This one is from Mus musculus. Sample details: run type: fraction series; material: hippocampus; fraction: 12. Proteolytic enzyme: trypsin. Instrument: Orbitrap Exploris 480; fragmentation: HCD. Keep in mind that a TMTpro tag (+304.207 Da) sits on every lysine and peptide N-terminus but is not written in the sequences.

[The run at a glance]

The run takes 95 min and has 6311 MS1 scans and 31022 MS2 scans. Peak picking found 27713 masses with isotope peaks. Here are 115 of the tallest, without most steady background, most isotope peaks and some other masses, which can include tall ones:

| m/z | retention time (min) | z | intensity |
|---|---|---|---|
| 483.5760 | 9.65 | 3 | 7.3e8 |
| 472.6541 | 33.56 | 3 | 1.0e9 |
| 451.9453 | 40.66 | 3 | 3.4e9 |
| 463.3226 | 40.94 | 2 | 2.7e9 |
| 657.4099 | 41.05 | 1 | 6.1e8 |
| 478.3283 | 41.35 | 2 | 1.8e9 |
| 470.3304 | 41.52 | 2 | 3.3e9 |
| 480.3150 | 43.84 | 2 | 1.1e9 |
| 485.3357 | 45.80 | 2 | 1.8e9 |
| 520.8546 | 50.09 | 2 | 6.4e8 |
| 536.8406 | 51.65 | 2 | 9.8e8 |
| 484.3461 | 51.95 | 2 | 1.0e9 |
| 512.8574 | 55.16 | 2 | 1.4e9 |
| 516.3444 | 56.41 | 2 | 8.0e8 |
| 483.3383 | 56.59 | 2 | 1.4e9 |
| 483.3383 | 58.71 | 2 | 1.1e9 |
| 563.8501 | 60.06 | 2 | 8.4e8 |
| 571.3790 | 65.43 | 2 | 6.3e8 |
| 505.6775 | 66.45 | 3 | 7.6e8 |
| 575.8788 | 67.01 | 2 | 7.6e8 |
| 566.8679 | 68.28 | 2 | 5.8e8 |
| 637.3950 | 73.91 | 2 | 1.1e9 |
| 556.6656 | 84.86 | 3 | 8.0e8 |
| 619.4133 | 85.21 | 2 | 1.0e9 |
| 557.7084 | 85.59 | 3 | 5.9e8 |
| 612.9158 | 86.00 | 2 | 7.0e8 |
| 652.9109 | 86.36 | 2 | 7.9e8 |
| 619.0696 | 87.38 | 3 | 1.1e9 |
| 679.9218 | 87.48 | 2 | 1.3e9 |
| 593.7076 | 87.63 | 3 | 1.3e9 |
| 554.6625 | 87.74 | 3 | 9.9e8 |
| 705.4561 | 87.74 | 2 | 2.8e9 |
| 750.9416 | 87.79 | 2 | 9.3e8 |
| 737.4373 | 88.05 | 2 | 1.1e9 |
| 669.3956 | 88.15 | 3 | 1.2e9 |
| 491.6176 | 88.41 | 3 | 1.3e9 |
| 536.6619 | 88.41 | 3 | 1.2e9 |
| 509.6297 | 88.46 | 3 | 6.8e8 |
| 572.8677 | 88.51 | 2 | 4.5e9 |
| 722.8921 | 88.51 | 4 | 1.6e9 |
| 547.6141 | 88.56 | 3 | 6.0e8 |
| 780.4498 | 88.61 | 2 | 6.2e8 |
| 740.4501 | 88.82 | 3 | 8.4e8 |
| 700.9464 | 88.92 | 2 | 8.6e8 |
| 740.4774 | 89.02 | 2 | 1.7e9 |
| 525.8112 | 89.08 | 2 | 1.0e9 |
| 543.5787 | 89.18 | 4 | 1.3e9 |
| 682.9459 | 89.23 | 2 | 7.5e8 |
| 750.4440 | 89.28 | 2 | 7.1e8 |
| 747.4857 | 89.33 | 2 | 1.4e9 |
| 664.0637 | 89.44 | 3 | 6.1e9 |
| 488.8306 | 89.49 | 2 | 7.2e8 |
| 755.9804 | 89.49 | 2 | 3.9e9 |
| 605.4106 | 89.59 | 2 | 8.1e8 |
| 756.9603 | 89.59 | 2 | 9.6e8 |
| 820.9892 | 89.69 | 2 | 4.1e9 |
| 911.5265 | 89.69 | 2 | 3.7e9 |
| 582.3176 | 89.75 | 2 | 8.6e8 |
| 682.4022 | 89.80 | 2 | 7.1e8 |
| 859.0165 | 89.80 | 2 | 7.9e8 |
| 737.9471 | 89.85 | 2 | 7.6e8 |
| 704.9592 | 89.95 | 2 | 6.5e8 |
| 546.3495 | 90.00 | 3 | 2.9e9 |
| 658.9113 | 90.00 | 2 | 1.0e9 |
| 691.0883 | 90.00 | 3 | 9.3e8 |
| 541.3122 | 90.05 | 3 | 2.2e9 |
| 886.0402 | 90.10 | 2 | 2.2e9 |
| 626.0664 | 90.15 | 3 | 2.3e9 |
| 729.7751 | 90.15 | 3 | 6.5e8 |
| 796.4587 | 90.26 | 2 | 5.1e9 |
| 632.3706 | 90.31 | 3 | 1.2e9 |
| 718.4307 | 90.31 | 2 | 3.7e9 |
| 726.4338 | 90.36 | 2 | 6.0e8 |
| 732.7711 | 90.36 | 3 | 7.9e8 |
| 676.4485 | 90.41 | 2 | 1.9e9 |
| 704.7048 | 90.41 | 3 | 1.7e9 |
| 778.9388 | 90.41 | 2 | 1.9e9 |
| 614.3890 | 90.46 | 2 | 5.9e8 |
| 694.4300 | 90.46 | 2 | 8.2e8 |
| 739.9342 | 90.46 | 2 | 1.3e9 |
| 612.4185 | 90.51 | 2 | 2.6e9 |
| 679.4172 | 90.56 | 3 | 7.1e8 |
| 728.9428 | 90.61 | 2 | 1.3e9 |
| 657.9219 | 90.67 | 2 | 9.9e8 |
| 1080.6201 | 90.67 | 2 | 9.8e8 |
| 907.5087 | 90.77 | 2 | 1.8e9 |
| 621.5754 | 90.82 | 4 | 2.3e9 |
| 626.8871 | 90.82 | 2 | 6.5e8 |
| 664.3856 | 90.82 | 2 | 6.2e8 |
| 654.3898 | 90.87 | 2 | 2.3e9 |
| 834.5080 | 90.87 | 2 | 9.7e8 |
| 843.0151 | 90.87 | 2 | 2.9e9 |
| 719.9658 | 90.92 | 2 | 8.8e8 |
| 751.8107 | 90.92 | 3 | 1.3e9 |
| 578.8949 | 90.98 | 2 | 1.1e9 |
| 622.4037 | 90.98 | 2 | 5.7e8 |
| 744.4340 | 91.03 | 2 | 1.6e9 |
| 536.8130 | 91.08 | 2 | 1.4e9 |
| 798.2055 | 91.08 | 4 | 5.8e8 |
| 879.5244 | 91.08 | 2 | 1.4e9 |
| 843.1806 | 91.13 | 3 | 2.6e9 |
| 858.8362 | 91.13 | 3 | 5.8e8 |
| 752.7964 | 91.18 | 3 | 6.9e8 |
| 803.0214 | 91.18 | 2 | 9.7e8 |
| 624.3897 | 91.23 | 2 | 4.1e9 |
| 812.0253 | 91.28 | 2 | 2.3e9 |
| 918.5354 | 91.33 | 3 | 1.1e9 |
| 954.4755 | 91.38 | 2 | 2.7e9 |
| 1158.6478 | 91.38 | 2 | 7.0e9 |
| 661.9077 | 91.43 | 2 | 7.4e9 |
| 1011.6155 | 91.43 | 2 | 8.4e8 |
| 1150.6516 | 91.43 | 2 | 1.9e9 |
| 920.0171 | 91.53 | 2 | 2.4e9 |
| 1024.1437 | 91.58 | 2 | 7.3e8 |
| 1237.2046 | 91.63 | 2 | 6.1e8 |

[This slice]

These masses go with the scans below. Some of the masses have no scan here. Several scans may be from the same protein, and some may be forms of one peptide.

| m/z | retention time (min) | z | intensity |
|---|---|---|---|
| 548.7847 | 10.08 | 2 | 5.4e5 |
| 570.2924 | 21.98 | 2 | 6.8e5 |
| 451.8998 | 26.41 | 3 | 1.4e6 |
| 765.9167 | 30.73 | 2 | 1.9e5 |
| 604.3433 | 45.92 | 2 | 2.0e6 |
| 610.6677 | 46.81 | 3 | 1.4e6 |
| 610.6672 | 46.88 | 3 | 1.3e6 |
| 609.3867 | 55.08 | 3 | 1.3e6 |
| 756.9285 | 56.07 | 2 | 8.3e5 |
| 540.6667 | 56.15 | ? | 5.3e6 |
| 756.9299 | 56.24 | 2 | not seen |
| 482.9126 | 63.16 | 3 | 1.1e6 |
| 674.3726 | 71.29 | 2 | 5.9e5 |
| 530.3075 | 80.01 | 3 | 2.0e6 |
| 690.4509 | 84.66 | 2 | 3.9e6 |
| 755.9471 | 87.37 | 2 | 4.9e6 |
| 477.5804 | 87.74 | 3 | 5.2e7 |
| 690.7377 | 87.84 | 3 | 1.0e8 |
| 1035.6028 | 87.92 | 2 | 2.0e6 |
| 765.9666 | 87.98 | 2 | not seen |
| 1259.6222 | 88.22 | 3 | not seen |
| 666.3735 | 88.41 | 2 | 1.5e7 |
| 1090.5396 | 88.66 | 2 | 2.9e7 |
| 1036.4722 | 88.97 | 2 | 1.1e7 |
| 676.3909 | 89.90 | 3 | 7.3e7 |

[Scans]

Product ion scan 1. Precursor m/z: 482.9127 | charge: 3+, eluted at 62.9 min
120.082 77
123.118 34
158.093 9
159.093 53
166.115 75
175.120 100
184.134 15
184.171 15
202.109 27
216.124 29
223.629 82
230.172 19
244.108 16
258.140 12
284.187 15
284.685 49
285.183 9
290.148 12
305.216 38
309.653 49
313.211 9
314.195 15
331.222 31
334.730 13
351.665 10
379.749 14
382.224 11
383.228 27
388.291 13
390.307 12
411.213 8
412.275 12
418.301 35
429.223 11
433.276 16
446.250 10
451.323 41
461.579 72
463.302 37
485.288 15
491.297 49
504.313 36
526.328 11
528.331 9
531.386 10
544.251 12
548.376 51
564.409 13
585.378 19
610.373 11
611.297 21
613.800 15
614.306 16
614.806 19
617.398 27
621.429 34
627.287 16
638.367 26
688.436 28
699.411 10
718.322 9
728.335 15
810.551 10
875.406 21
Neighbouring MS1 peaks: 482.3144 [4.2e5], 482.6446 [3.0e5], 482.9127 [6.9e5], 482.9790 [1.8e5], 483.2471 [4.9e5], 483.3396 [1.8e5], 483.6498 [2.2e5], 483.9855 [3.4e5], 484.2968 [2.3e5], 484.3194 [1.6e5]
Proposed sequence: WFTM(+15.99)DDRR
How sure: 0.95
Other contenders: n/a
Protein: ArfGAP with dual PH domains 1 (Adap1, E9PY16)
Ion assignments:
imm(F)	120.08
y1-NH3+	158.09
imm(W)	159.09
y2++	166.12
y1+	175.12
y3++	223.63
cleaved tag	305.22
y2-H2O+	313.21
y2-NH3+	314.20
y2+	331.22
y3-NH3+	429.22
y3+	446.25
prec-CH4SO+++	461.58
a1+	463.30
b1+	491.30
y4-NH3+	544.25
a2+	610.37
b2+	638.37

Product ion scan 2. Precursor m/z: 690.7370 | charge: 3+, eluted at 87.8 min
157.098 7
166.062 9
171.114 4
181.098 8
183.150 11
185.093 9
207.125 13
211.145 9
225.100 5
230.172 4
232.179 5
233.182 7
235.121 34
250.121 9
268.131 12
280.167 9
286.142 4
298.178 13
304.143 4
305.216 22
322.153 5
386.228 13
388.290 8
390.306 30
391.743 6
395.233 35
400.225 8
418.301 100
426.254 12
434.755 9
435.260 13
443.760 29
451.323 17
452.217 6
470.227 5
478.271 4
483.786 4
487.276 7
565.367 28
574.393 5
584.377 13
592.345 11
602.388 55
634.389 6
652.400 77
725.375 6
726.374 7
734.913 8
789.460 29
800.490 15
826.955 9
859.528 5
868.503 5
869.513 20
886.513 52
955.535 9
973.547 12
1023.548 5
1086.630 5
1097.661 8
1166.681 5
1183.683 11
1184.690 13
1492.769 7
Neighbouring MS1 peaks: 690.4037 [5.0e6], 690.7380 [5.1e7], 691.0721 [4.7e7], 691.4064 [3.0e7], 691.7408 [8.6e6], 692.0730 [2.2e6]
Proposed sequence: LPSPTSPLSPHSNK
How sure: 0.99
Other contenders: n/a
Protein: Protein piccolo (Pclo, Q9QYX7)
Ion assignments:
internal-PS-CO	157.10
internal-PL-CO	183.15
internal-PS	185.09
internal-PH-CO	207.13
internal-PL	211.15
internal-HS	225.10
internal-PH	235.12
internal-SPT-H2O	268.13
internal-SPL-H2O	280.17
internal-SPT	286.14
internal-SPL	298.18
internal-SPH-H2O	304.14
cleaved tag	305.22
internal-SPH	322.15
y4-H2O++	386.23
a1+	390.31
y4++	395.23
b1+	418.30
y5-H2O++	434.76
y5++	443.76
y1+	451.32
internal-PSPTS	470.23
y6-H2O++	478.27
y6++	487.28
y2+	565.37
a3+	574.39
b3-H2O+	584.38
y8++	592.35
b3+	602.39
y3-H2O+	634.39
y3+	652.40
y11++	734.91
y4+	789.46
b5+	800.49
y13++	826.96
y5-H2O+	868.50
b6-H2O+	869.51
y5+	886.51
y6-H2O+	955.54
y6+	973.55
y7+	1086.63
b8+	1097.66
b9-H2O+	1166.68
y8+	1183.68
b9+	1184.69

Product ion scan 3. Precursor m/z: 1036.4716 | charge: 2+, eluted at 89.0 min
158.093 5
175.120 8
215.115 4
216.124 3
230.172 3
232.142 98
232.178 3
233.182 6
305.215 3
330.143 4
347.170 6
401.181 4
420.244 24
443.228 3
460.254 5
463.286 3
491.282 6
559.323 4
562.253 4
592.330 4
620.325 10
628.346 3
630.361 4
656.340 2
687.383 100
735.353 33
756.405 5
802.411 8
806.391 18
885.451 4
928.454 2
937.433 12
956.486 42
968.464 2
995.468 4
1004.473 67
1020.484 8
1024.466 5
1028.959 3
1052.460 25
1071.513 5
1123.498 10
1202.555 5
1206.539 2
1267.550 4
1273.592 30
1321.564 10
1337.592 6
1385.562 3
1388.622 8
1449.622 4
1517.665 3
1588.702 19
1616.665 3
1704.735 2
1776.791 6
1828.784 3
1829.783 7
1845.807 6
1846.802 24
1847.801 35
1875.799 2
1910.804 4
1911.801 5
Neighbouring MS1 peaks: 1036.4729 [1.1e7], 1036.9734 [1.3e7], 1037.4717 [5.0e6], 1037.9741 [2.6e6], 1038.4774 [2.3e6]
Proposed sequence: DAEDAMDAM(+15.99)DGAVLDGR
How sure: 0.99
Other contenders: n/a
Protein: Serine/arginine-rich splicing factor 2 (Srsf2, Q62093)
Ion assignments:
y1-NH3+	158.09
y1+	175.12
y2-NH3+	215.12
y2+	232.14
cleaved tag	305.22
y3-NH3+	330.14
y3+	347.17
b1+	420.24
y4-NH3+	443.23
y4+	460.25
a2+	463.29
b2+	491.28
y5+	559.32
a3+	592.33
b3+	620.33
y6+	630.36
y7+	687.38
b4+	735.35
y8+	802.41
b5+	806.39
y9-CH4SO+	885.45
b6+	937.43
y10-CH4SO+	956.49
prec-CH4SO++	1004.47
y10+	1020.48
a7+	1024.47
b7+	1052.46
y11-CH4SO+	1071.51
b8+	1123.50
y12-CH4SO+	1202.56
b9-CH4SO+	1206.54
y13-CH4SO+	1273.59
b10-CH4SO+	1321.56
y13+	1337.59
b10+	1385.56
y14-CH4SO+	1388.62
b12-CH4SO+	1449.62
y15-CH4SO+	1517.67
y16-CH4SO+	1588.70

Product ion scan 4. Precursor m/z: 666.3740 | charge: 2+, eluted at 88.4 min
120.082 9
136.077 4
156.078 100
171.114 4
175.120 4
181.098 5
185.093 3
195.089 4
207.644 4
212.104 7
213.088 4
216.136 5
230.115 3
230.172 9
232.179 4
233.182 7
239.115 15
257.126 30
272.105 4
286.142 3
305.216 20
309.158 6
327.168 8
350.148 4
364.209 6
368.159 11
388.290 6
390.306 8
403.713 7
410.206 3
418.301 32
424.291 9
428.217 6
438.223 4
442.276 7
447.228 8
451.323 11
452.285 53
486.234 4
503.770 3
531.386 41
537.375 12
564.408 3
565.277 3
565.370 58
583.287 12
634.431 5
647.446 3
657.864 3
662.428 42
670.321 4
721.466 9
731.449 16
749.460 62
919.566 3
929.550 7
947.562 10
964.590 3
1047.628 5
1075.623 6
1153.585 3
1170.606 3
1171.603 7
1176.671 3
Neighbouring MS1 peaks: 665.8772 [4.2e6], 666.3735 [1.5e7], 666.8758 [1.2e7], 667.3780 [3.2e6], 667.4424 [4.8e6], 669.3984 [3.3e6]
Proposed sequence: LLMSPTQTH
How sure: 0.99
Other contenders: n/a
Protein: Protein piccolo (Pclo, Q9QYX7)
Ion assignments:
y1+	156.08
internal-SP	185.09
internal-TQ-H2O	212.10
internal-TQ	230.12
y2-H2O+	239.12
y2+	257.13
internal-SPT	286.14
cleaved tag	305.22
internal-PTQ-H2O	309.16
internal-PTQ	327.17
y3-NH3+	368.16
a1+	390.31
b1+	418.30
internal-PTQT	428.22
y4+	486.23
b2+	531.39
y5-H2O+	565.28
y5+	583.29
a3+	634.43
prec-NH3++	657.86
b3+	662.43
y6+	670.32
a4+	721.47
b4-H2O+	731.45
b4+	749.46
a6+	919.57
b6-H2O+	929.55
b6+	947.56
a7+	1047.63
b7+	1075.62
b8+	1176.67

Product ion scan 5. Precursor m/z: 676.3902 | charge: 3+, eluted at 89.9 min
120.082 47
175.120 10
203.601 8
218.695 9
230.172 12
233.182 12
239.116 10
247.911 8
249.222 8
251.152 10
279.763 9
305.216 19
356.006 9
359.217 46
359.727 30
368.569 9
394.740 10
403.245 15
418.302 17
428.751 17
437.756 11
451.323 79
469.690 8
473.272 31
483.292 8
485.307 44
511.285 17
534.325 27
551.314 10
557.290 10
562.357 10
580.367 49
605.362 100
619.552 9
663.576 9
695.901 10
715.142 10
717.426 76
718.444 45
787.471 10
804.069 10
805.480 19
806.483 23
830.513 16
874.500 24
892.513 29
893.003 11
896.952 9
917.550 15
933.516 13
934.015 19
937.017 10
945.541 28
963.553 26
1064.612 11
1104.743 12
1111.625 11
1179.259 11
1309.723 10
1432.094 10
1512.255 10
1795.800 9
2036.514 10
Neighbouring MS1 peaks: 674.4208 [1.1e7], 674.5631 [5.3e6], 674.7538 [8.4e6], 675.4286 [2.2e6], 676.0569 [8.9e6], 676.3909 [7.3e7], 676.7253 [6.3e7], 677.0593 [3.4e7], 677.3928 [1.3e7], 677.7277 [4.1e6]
Proposed sequence: GTAALSSAFSLHEK
How sure: 0.99
Other contenders: n/a
Protein: Protein piccolo (Pclo, Q9QYX7)
Ion assignments:
imm(F)	120.08
internal-LH	251.15
cleaved tag	305.22
y3++	359.22
y1+	451.32
b3+	534.33
y2-H2O+	562.36
y2+	580.37
b4+	605.36
y3+	717.43
b5+	718.44
b6-H2O+	787.47
b6+	805.48
y4+	830.51
b7-H2O+	874.50
b7+	892.51
y5+	917.55
b8-H2O+	945.54
b8+	963.55
y6+	1064.61
y9+	1309.72

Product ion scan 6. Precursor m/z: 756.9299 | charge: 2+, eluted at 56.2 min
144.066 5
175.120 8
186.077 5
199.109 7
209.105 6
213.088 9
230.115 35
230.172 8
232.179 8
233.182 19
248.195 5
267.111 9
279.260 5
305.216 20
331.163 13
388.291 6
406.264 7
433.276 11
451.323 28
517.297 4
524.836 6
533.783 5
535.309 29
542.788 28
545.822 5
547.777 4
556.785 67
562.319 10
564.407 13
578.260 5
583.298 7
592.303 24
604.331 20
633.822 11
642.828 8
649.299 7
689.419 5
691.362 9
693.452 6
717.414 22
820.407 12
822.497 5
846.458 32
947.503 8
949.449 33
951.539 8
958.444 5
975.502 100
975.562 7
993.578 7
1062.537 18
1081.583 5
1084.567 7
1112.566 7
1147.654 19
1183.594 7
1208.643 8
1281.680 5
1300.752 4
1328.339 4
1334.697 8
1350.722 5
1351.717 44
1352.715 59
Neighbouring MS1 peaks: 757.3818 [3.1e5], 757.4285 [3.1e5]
Proposed sequence: QEEEEIK
How sure: 0.99
Other contenders: n/a
Protein: IQ motif and SEC7 domain-containing protein 2 (Iqsec2, Q5DU25)
Ion assignments:
cleaved tag	305.22
b1+	433.28
y1+	451.32
b2+	562.32
y2+	564.41
b3+	691.36
y3+	693.45
b4+	820.41
y4+	822.50
b5+	949.45
y5+	951.54
b6+	1062.54

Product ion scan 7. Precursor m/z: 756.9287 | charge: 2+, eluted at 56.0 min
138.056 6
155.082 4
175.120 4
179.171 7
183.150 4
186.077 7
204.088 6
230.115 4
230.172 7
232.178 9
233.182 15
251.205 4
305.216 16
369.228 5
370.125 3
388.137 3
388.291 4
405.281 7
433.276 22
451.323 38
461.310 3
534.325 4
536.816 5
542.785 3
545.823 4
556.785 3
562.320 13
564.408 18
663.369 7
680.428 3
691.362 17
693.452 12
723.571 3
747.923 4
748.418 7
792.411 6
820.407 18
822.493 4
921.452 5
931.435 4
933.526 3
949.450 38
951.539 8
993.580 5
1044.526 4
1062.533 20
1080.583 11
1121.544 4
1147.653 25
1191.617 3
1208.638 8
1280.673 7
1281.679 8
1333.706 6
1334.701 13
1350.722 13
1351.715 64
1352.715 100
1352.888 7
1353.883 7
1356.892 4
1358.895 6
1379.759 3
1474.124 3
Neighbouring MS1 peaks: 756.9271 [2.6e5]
The same precursor as scan 6 and at about the same time. Recurring here: that scan's b4+, b5+, b6+, y1+, y2+, y3+, y4+ and y5+.
Proposed sequence: QEEEEIK
How sure: 0.99
Other contenders: n/a
Protein: IQ motif and SEC7 domain-containing protein 2 (Iqsec2, Q5DU25)
Ion assignments:
cleaved tag	305.22
internal-EEE-H2O	370.13
internal-EEE	388.14
a1+	405.28
b1+	433.28
y1+	451.32
a2+	534.33
b2+	562.32
y2+	564.41
a3+	663.37
b3+	691.36
y3+	693.45
prec-H2O++	747.92
prec-NH3++	748.42
a4+	792.41
b4+	820.41
y4+	822.49
a5+	921.45
b5-H2O+	931.44
y5-H2O+	933.53
b5+	949.45
y5+	951.54
b6-H2O+	1044.53
b6+	1062.53
y6+	1080.58

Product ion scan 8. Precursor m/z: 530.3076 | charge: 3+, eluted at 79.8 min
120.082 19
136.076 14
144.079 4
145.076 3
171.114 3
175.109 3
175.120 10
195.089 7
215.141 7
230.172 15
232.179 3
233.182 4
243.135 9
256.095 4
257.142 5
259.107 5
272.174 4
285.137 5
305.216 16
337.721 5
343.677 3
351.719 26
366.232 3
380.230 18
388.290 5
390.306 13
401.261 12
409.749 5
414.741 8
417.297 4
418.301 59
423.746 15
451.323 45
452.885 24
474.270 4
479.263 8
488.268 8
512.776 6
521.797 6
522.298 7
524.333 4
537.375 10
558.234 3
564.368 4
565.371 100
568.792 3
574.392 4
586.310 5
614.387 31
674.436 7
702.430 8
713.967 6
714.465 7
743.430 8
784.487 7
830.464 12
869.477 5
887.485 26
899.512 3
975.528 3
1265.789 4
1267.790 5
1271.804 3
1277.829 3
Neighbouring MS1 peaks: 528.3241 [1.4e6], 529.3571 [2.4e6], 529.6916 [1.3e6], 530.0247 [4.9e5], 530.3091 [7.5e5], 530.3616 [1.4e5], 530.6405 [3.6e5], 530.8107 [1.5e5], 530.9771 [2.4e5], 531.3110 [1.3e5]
Proposed sequence: IFHGSEYK
How sure: 0.99
Other contenders: n/a
Protein: Zinc finger FYVE domain-containing protein (Zfyve9, A2A8R0)
Ion assignments:
imm(F)	120.08
imm(Y)	136.08
internal-HG	195.09
internal-FH-CO	257.14
internal-FH	285.14
cleaved tag	305.22
b3++	351.72
b4++	380.23
a1+	390.31
b5-H2O++	414.74
b1+	418.30
b5++	423.75
y1+	451.32
b6-H2O++	479.26
b6++	488.27
y6++	512.78
a2+	537.38
b2+	565.37
y7++	586.31
y2+	614.39
a3+	674.44
b3+	702.43
y3+	743.43
y4+	830.46
y5-H2O+	869.48
y5+	887.49
b6+	975.53

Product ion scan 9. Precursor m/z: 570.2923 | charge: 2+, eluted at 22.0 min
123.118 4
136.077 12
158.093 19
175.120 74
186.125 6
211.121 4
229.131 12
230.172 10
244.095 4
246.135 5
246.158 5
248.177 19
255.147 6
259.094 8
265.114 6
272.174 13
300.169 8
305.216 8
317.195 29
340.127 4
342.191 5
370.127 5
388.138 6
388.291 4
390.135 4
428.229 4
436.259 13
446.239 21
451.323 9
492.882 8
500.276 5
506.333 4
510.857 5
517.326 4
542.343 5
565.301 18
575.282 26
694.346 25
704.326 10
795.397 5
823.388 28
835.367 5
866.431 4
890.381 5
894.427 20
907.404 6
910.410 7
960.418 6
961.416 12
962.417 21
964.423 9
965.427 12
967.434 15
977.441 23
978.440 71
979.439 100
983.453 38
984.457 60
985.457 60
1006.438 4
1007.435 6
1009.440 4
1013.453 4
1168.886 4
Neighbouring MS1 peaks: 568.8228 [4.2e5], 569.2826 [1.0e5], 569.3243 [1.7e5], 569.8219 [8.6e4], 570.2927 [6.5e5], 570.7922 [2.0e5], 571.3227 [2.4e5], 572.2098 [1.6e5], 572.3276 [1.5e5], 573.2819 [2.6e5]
Proposed sequence: MEEEAAR
How sure: 0.99
Other contenders: n/a
Protein: GRB10-interacting GYF protein 2 (Gigyf2, Q6Y7W8)
Ion assignments:
y1-NH3+	158.09
y1+	175.12
y2-NH3+	229.13
y2+	246.16
y3-NH3+	300.17
cleaved tag	305.22
y3+	317.20
internal-EEE-H2O	370.13
internal-EEE	388.14
y4-H2O+	428.23
b1+	436.26
y4+	446.24
b2+	565.30
y5+	575.28
b3+	694.35
y6+	704.33
a4+	795.40
b4+	823.39
a5+	866.43
b5+	894.43

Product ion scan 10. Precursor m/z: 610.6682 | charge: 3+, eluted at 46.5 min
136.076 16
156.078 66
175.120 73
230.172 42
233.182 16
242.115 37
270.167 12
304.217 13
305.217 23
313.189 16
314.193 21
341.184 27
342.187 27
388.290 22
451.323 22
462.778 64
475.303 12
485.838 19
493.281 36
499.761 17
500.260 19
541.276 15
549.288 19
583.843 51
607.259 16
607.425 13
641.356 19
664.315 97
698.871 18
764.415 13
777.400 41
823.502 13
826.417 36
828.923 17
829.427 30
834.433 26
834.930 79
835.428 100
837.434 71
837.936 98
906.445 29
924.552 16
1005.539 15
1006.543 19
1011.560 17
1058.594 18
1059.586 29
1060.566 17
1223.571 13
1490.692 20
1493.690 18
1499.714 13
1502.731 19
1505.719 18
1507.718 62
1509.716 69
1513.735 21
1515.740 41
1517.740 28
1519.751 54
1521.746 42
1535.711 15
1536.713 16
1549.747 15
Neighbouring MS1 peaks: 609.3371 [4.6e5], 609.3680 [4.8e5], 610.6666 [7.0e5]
Proposed sequence: EDDLETSEKR
How sure: 0.99
Other contenders: n/a
Protein: A-kinase anchor protein 12 (Akap12, Q9WTQ5)
Ion assignments:
y1+	175.12
y2++	304.22
cleaved tag	305.22
y5++	462.78
b2+	549.29
y7++	583.84
y2+	607.43
y8++	641.36
b3+	664.32
y9++	698.87
b4+	777.40
y4+	823.50
b5+	906.45
y5+	924.55
b8+	1223.57

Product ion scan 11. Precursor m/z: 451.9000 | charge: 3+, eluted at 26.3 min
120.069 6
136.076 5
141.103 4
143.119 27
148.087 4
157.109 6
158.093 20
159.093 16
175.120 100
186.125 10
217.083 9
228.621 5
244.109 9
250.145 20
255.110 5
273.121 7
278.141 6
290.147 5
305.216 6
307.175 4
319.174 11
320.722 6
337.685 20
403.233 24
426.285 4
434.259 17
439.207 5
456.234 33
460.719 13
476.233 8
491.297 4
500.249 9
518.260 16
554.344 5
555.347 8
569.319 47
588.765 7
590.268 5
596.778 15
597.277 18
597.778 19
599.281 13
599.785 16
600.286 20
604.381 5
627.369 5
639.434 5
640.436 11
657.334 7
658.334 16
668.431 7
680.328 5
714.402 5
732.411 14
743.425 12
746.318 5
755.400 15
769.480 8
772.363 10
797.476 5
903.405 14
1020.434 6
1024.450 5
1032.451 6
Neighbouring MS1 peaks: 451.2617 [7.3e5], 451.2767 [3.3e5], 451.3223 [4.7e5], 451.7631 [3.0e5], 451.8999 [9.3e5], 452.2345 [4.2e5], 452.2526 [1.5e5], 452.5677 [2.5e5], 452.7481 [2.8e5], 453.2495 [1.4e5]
Proposed sequence: EMDRDLDR
How sure: 0.95
Other contenders: n/a
Protein: YLP motif-containing protein 1 (Ylpm1, D3YWX2)
Ion assignments:
y1-H2O+	157.11
y1-NH3+	158.09
y1+	175.12
y2-NH3+	273.12
y2+	290.15
cleaved tag	305.22
y5++	337.69
y3+	403.23
b1+	434.26
y7++	460.72
b5++	476.23
y4-H2O+	500.25
y4+	518.26
y5-NH3+	657.33
b3+	680.33
y6-NH3+	772.36
y7-NH3+	903.41

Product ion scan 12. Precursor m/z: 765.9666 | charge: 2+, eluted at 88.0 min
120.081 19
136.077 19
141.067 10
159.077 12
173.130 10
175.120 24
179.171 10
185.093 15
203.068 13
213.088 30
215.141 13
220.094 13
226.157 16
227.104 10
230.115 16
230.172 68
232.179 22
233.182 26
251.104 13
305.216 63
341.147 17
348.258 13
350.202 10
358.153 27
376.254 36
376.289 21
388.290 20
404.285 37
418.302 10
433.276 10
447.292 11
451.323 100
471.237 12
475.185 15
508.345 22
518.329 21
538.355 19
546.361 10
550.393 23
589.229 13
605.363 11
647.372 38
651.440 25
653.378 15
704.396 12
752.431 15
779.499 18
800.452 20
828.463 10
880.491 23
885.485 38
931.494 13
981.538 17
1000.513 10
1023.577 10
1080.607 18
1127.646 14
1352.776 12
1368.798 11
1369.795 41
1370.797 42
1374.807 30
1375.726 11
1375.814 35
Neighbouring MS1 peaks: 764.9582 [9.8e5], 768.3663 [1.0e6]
Proposed sequence: VNSFQTVK
How sure: 0.99
Other contenders: n/a
Protein: YLP motif-containing protein 1 (Ylpm1, D3YWX2)
Ion assignments:
imm(F)	120.08
cleaved tag	305.22
a1+	376.29
b1+	404.29
y1+	451.32
b2+	518.33
y2+	550.39
b3+	605.36
y3+	651.44
b4+	752.43
y4+	779.50
b5+	880.49
b6+	981.54
b7+	1080.61
y7+	1127.65

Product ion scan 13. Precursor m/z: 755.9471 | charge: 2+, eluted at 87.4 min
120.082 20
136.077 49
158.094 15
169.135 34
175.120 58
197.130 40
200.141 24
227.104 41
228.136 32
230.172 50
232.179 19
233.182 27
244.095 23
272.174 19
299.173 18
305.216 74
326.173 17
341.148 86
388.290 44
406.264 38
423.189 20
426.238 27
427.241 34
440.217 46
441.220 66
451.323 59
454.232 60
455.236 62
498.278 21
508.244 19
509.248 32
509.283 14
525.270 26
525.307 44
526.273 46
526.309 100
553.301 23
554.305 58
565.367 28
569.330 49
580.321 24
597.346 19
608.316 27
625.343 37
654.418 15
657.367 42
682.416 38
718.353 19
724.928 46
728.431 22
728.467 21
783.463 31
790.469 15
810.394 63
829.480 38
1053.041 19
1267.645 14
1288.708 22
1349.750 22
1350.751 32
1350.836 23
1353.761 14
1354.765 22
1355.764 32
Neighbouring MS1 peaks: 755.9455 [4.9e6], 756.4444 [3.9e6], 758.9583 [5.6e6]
Proposed sequence: TYITYNK
How sure: 0.99
Other contenders: n/a
Protein: VPS10 domain-containing receptor SorCS3 (Sorcs3, Q8VI51)
Ion assignments:
imm(Y)	136.08
cleaved tag	305.22
b1+	406.26
y1+	451.32
y2+	565.37
b2+	569.33
a3+	654.42
b3+	682.42
y3+	728.43
b4+	783.46
y4+	829.48

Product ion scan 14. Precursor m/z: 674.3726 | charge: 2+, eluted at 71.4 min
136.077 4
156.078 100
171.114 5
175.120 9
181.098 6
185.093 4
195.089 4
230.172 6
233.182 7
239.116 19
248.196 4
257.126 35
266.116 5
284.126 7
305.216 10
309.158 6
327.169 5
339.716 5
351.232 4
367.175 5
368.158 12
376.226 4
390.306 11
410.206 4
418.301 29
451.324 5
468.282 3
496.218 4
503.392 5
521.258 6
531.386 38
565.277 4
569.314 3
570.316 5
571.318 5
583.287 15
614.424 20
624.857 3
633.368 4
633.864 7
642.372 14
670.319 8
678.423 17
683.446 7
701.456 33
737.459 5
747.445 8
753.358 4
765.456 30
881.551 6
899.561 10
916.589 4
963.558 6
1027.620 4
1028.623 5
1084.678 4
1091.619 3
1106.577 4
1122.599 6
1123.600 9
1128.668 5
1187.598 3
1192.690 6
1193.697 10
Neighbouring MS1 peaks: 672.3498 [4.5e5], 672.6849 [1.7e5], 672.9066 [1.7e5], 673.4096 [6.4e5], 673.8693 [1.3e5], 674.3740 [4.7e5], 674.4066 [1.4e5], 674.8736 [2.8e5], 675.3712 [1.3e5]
Against scan 4, the neutral mass is about 16.00 Da heavier. Recurring here: scan 4's b1+, b2+, y1+, y2+, y5+ and y6+. Shifted by that mass: scan 4's b3+ to 678.42, b4+ to 765.46, b6+ to 963.56, b7+ to 1091.62.
Proposed sequence: LLM(+15.99)SPTQTH
How sure: 0.99
Other contenders: n/a
Protein: Protein piccolo (Pclo, Q9QYX7)
Ion assignments:
y1+	156.08
internal-SP	185.09
y2-H2O+	239.12
y2+	257.13
cleaved tag	305.22
internal-PTQ-H2O	309.16
internal-PTQ	327.17
y3-H2O+	367.18
y3-NH3+	368.16
a1+	390.31
b1+	418.30
a2+	503.39
b2+	531.39
y5-H2O+	565.28
y5+	583.29
b3-CH4SO+	614.42
prec-CH4SO++	642.37
y6+	670.32
b3+	678.42
b4-CH4SO+	701.46
a4+	737.46
b4-H2O+	747.45
y7-CH4SO+	753.36
b4+	765.46
b6-CH4SO+	899.56
b6+	963.56
b7-CH4SO+	1027.62
b7-CH4SO+ isotope	1028.62
b7+	1091.62
b8-CH4SO+	1128.67

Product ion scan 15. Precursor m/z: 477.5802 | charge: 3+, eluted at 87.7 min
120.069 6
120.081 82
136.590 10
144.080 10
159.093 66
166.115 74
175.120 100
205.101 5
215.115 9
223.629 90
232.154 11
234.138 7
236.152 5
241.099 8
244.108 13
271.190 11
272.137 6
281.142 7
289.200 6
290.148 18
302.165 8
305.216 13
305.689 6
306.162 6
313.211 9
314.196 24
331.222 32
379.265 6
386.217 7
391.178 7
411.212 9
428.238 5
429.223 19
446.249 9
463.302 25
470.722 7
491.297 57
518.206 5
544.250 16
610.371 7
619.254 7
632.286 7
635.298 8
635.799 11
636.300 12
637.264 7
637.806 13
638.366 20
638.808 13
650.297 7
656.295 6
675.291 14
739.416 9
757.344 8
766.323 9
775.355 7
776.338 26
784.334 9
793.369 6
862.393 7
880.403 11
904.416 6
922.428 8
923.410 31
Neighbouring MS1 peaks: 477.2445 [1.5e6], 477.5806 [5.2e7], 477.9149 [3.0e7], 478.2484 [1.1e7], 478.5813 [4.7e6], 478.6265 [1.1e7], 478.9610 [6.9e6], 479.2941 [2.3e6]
Relative to scan 1, this peptide measures about 16.00 Da lighter. Recurring here: scan 1's b1+, b2+, y1+, y2+, y2++, y3+ and y3++.
Proposed sequence: WFTMDDRR
How sure: 0.99
Other contenders: n/a
Protein: ArfGAP with dual PH domains 1 (Adap1, E9PY16)
Ion assignments:
imm(F)	120.08
imm(W)	159.09
y2++	166.12
y1+	175.12
y3-NH3++	215.12
y3++	223.63
y4-H2O++	272.14
y4++	281.14
cleaved tag	305.22
y2-H2O+	313.21
y2-NH3+	314.20
y2+	331.22
y3-H2O+	428.24
y3-NH3+	429.22
y3+	446.25
a1+	463.30
y7++	470.72
b1+	491.30
internal-MDDR	518.21
y4-NH3+	544.25
a2+	610.37
b2+	638.37
y5-NH3+	675.29
b3+	739.42
y6-H2O+	775.36
y6-NH3+	776.34
y6+	793.37
y7-H2O+	922.43
y7-NH3+	923.41

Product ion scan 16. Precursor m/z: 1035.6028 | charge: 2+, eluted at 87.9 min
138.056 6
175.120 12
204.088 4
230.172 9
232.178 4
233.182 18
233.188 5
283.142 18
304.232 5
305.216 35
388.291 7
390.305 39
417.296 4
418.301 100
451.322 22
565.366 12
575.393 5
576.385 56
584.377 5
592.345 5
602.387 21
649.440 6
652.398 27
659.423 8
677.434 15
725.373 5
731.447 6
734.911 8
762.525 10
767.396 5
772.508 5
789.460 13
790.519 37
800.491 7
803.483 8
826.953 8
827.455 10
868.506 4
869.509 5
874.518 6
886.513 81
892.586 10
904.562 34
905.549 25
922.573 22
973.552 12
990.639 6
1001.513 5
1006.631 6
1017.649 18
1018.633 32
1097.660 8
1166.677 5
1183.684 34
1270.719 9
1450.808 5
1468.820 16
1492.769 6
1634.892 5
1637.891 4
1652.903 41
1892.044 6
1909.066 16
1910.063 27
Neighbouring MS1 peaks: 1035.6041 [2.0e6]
Same neutral mass as scan 2, in a different charge state and at about the same time. Shared peaks include that scan's y3+, y4+, y5+, y6+, y8+, y8++, y11++ and y13++.
Proposed sequence: LPSPTSPLSPHSNK
How sure: 0.99
Other contenders: n/a
Protein: Protein piccolo (Pclo, Q9QYX7)
Ion assignments:
cleaved tag	305.22
a1+	390.31
b1+	418.30
y1+	451.32
y2+	565.37
b3-H2O+	584.38
y8++	592.35
b3+	602.39
y3+	652.40
y11++	734.91
y4+	789.46
b5+	800.49
y13++	826.95
y13++ isotope	827.46
y5-H2O+	868.51
b6-H2O+	869.51
y5+	886.51
y6+	973.55
b8+	1097.66
b9-H2O+	1166.68
y8+	1183.68
y9+	1270.72
y11-H2O+	1450.81
y11+	1468.82
y13-H2O+	1634.89
y13+	1652.90

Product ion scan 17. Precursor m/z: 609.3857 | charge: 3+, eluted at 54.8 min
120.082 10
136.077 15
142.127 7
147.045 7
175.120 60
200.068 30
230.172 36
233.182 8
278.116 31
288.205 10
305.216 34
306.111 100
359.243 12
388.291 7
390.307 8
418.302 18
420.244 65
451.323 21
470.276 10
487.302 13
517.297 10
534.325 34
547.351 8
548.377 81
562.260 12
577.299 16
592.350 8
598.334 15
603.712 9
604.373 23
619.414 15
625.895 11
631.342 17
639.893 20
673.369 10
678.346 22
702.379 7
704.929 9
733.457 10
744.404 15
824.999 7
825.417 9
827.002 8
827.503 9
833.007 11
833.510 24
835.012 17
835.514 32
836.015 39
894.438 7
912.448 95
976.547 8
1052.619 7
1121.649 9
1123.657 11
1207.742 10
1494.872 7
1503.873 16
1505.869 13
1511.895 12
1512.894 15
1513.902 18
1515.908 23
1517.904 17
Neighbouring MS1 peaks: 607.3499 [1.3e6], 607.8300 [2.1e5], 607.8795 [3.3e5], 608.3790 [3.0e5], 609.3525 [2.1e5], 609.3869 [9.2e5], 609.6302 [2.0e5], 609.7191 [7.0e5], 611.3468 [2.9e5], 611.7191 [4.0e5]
Proposed sequence: LKENNAPK
How sure: 0.99
Other contenders: n/a
Protein: Mini-chromosome maintenance complex-binding protein (Mcmbp, Q8R3C0)
Ion assignments:
cleaved tag	305.22
a1+	390.31
b1+	418.30
y1+	451.32
b4++	547.35
y2+	548.38
prec-NH3+++	603.71
b5++	604.37
y3+	619.41
b6++	639.89
y7++	704.93
y4+	733.46
y6+	976.55
b5+	1207.74

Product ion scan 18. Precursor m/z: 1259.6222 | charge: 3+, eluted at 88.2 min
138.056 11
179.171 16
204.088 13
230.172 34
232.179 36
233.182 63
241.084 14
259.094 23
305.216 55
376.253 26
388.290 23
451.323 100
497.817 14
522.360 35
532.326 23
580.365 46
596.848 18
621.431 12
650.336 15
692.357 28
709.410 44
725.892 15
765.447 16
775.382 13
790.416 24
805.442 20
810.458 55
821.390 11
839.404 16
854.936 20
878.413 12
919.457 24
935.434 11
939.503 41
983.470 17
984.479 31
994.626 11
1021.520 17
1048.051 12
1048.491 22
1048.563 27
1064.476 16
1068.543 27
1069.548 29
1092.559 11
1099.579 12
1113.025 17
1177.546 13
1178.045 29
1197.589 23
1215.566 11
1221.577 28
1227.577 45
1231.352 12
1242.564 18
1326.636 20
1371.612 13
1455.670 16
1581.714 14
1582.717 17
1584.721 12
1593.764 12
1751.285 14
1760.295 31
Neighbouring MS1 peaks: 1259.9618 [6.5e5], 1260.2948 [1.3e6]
Proposed sequence: GNSELSEAENMDTPPDDESKEGAGEQK
How sure: 0.85
Other contenders: n/a
Protein: Interleukin enhancer-binding factor 3 (Ilf3, Q9Z1X4)
Ion assignments:
cleaved tag	305.22
y1+	451.32
b4+	692.36
y4+	765.45
b5+	805.44
b7+	1021.52
y14++	1048.05
b8+	1092.56
b12+	1581.71
b12+ isotope	1582.72

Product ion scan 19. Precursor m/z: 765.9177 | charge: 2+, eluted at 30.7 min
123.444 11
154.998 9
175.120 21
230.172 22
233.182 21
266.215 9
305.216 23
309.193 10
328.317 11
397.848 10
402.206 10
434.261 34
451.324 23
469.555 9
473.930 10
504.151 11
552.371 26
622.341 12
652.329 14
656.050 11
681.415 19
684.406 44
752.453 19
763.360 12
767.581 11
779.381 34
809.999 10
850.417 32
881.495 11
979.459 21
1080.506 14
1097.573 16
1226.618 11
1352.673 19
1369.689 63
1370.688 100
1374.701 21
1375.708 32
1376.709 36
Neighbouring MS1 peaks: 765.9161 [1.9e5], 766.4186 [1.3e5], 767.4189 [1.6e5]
Proposed sequence: ESEEAETK
How sure: 0.99
Other contenders: n/a
Protein: Glutamate-rich protein 5 (Erich5, Q8K0S2)
Ion assignments:
cleaved tag	305.22
b1+	434.26
y1+	451.32
y2+	552.37
a3+	622.34
y3+	681.42
y4+	752.45
b4+	779.38
b5+	850.42
y5+	881.50
b6+	979.46
b7+	1080.51
y7+	1097.57

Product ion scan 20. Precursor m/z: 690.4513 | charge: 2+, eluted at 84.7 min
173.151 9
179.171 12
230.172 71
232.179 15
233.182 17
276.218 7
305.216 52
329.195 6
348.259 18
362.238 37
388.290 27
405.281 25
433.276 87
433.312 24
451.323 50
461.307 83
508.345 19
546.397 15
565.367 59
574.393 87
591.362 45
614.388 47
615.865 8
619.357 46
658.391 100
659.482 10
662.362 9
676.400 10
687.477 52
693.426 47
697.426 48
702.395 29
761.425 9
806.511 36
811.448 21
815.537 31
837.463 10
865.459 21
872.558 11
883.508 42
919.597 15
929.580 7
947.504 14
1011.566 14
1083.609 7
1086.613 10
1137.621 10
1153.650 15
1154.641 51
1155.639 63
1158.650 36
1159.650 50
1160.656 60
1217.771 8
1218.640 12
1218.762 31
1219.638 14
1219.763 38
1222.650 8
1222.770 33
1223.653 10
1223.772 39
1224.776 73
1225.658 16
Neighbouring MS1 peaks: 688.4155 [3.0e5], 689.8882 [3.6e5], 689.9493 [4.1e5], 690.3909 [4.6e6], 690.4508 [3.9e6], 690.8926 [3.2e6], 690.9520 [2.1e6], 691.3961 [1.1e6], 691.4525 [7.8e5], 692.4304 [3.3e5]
Proposed sequence: GVIIQGGK
How sure: 0.99
Other contenders: n/a
Protein: Neuropilin-1 (Nrp1, P97333)
Ion assignments:
cleaved tag	305.22
b1+	362.24
a2+	433.31
y1+	451.32
b2+	461.31
y2+	508.35
a3+	546.40
y3+	565.37
b3+	574.39
a4+	659.48
y4-NH3+	676.40
b4+	687.48
y4+	693.43
y5+	806.51
b5+	815.54
b6+	872.56
y6+	919.60
b7+	929.58

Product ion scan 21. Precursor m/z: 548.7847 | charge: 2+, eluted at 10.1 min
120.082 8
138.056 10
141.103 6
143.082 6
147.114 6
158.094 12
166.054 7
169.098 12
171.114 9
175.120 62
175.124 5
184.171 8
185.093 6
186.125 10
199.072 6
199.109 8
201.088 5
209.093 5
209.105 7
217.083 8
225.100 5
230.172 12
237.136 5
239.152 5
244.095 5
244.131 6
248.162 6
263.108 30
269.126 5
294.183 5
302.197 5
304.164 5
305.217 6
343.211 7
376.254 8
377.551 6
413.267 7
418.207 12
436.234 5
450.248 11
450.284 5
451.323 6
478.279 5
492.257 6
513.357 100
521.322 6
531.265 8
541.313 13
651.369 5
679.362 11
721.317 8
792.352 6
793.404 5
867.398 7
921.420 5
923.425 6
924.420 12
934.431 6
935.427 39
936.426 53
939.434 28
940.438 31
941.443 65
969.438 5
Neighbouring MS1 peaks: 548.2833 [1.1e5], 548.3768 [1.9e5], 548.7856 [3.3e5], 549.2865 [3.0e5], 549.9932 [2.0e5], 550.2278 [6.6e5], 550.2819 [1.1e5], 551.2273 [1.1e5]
Proposed sequence: ASSENER
How sure: 0.90
Other contenders: n/a
Protein: UV radiation resistance-associated protein (Uvrag, Q8K245)
Ion assignments:
y1-NH3+	158.09
y1+	175.12
y2+	304.16
cleaved tag	305.22
b1+	376.25
y3+	418.21
a4+	651.37
b4+	679.36
y6+	721.32
b5+	793.40

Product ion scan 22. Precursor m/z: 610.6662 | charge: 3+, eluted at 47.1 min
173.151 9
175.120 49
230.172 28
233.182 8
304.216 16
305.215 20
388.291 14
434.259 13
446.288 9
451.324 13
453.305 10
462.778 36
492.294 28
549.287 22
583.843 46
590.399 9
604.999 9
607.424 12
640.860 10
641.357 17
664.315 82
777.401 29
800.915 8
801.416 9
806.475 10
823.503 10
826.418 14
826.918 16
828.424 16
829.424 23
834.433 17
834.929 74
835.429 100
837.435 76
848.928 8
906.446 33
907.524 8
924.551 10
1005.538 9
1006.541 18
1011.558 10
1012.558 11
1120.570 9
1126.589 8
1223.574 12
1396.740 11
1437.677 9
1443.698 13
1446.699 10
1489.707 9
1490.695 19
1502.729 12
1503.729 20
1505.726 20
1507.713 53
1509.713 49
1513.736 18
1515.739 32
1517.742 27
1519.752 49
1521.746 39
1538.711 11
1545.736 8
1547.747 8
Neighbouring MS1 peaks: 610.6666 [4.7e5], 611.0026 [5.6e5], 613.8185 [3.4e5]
Same precursor as scan 10. The peaks in common include scan 10's y1+, y2+, y2++, y4+, y5+, y5++, y7++ and y8++.
Proposed sequence: EDDLETSEKR
How sure: 0.99
Other contenders: n/a
Protein: A-kinase anchor protein 12 (Akap12, Q9WTQ5)
Ion assignments:
y1+	175.12
y2++	304.22
cleaved tag	305.22
b1+	434.26
y5++	462.78
b2+	549.29
y7++	583.84
y2-NH3+	590.40
y2+	607.42
y8++	641.36
b3+	664.32
b4+	777.40
y4-NH3+	806.48
y4+	823.50
b5+	906.45
y5-NH3+	907.52
y5+	924.55
b8+	1223.57
y9+	1396.74

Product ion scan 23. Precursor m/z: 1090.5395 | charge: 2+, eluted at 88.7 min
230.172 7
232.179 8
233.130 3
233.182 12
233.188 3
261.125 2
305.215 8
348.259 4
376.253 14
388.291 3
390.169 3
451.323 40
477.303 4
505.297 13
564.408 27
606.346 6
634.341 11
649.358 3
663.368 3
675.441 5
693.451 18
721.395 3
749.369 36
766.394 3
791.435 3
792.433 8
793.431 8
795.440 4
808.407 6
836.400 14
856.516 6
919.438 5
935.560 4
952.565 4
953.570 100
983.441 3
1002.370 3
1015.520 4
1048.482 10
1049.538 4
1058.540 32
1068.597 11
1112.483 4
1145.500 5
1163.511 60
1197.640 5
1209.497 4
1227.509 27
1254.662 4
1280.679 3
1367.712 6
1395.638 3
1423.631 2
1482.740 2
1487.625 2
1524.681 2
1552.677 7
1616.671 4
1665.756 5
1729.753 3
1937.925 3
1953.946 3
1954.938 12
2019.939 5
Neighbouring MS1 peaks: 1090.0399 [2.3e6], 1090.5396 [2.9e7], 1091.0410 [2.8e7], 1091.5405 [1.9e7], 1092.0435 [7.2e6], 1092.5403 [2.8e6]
Proposed sequence: AEEDSM(+15.99)EDPYELK
How sure: 0.99
Other contenders: n/a
Protein: Protein piccolo (Pclo, Q9QYX7)
Ion assignments:
internal-PY-CO	233.13
internal-PY	261.13
cleaved tag	305.22
a1+	348.26
b1+	376.25
internal-PYE	390.17
y1+	451.32
a2+	477.30
b2+	505.30
y2+	564.41
a3+	606.35
b3+	634.34
y3-H2O+	675.44
y3+	693.45
b4+	749.37
a5+	808.41
b5+	836.40
y4+	856.52
b6-CH4SO+	919.44
y5-H2O+	935.56
y5+	953.57
b6+	983.44
b7-CH4SO+	1048.48
prec-CH4SO++	1058.54
y6+	1068.60
b7+	1112.48
b8-CH4SO+	1163.51
y7+	1197.64
b8-H2O+	1209.50
b8+	1227.51
y8-CH4SO+	1280.68
y9-CH4SO+	1367.71
b10-CH4SO+	1423.63
y10-CH4SO+	1482.74
b10+	1487.63
b11-CH4SO+	1552.68
b11+	1616.67
b12-CH4SO+	1665.76
b12+	1729.75

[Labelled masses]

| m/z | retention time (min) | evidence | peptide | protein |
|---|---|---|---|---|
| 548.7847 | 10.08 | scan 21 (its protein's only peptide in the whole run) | ASSENER | Uvrag (rests on one peptide) |
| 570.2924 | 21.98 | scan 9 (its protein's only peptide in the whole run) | MEEEAAR | Gigyf2 (rests on one peptide) |
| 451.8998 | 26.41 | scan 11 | EMDRDLDR | Ylpm1 |
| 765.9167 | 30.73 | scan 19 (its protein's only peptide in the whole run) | ESEEAETK | Erich5 (rests on one peptide) |
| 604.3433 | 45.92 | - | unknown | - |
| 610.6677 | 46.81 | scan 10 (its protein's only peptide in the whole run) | EDDLETSEKR | Akap12 (rests on one peptide) |
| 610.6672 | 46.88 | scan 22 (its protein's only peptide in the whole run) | EDDLETSEKR | Akap12 (rests on one peptide) |
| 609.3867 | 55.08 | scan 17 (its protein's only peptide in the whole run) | LKENNAPK | Mcmbp (rests on one peptide) |
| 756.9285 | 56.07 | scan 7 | QEEEEIK | Iqsec2 |
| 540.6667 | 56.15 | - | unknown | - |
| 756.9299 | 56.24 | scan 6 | QEEEEIK | Iqsec2 |
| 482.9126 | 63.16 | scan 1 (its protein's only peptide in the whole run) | WFTM(+15.99)DDRR | Adap1 (rests on one peptide) |
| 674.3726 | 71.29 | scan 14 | LLM(+15.99)SPTQTH | Pclo |
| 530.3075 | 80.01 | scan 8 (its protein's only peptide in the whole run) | IFHGSEYK | Zfyve9 (rests on one peptide) |
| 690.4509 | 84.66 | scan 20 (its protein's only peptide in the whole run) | GVIIQGGK | Nrp1 (rests on one peptide) |
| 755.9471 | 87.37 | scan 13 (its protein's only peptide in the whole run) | TYITYNK | Sorcs3 (rests on one peptide) |
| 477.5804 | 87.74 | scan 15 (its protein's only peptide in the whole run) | WFTMDDRR | Adap1 (rests on one peptide) |
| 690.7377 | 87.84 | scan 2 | LPSPTSPLSPHSNK | Pclo |
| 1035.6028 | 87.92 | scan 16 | LPSPTSPLSPHSNK | Pclo |
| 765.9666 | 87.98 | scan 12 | VNSFQTVK | Ylpm1 |
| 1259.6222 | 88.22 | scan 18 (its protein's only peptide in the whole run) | GNSELSEAENMDTPPDDESKEGAGEQK | Ilf3 (rests on one peptide) |
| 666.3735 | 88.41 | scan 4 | LLMSPTQTH | Pclo |
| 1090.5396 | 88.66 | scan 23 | AEEDSM(+15.99)EDPYELK | Pclo |
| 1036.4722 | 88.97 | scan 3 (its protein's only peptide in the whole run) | DAEDAMDAM(+15.99)DGAVLDGR | Srsf2 (rests on one peptide) |
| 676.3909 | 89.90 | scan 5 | GTAALSSAFSLHEK | Pclo |

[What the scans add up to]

- Scans 2, 4, 5, 14, 16 and 23: 4 peptides of Protein piccolo (Pclo, Q9QYX7). These scans cover residues 2487-2500, 3986-3999, 4038-4050 and 5060-5068 of its 5068 residues.
- Scans 11 and 12: 2 peptides of YLP motif-containing protein 1 (Ylpm1, D3YWX2). These scans cover residues 511-518 and 1276-1283 of its 2139 residues.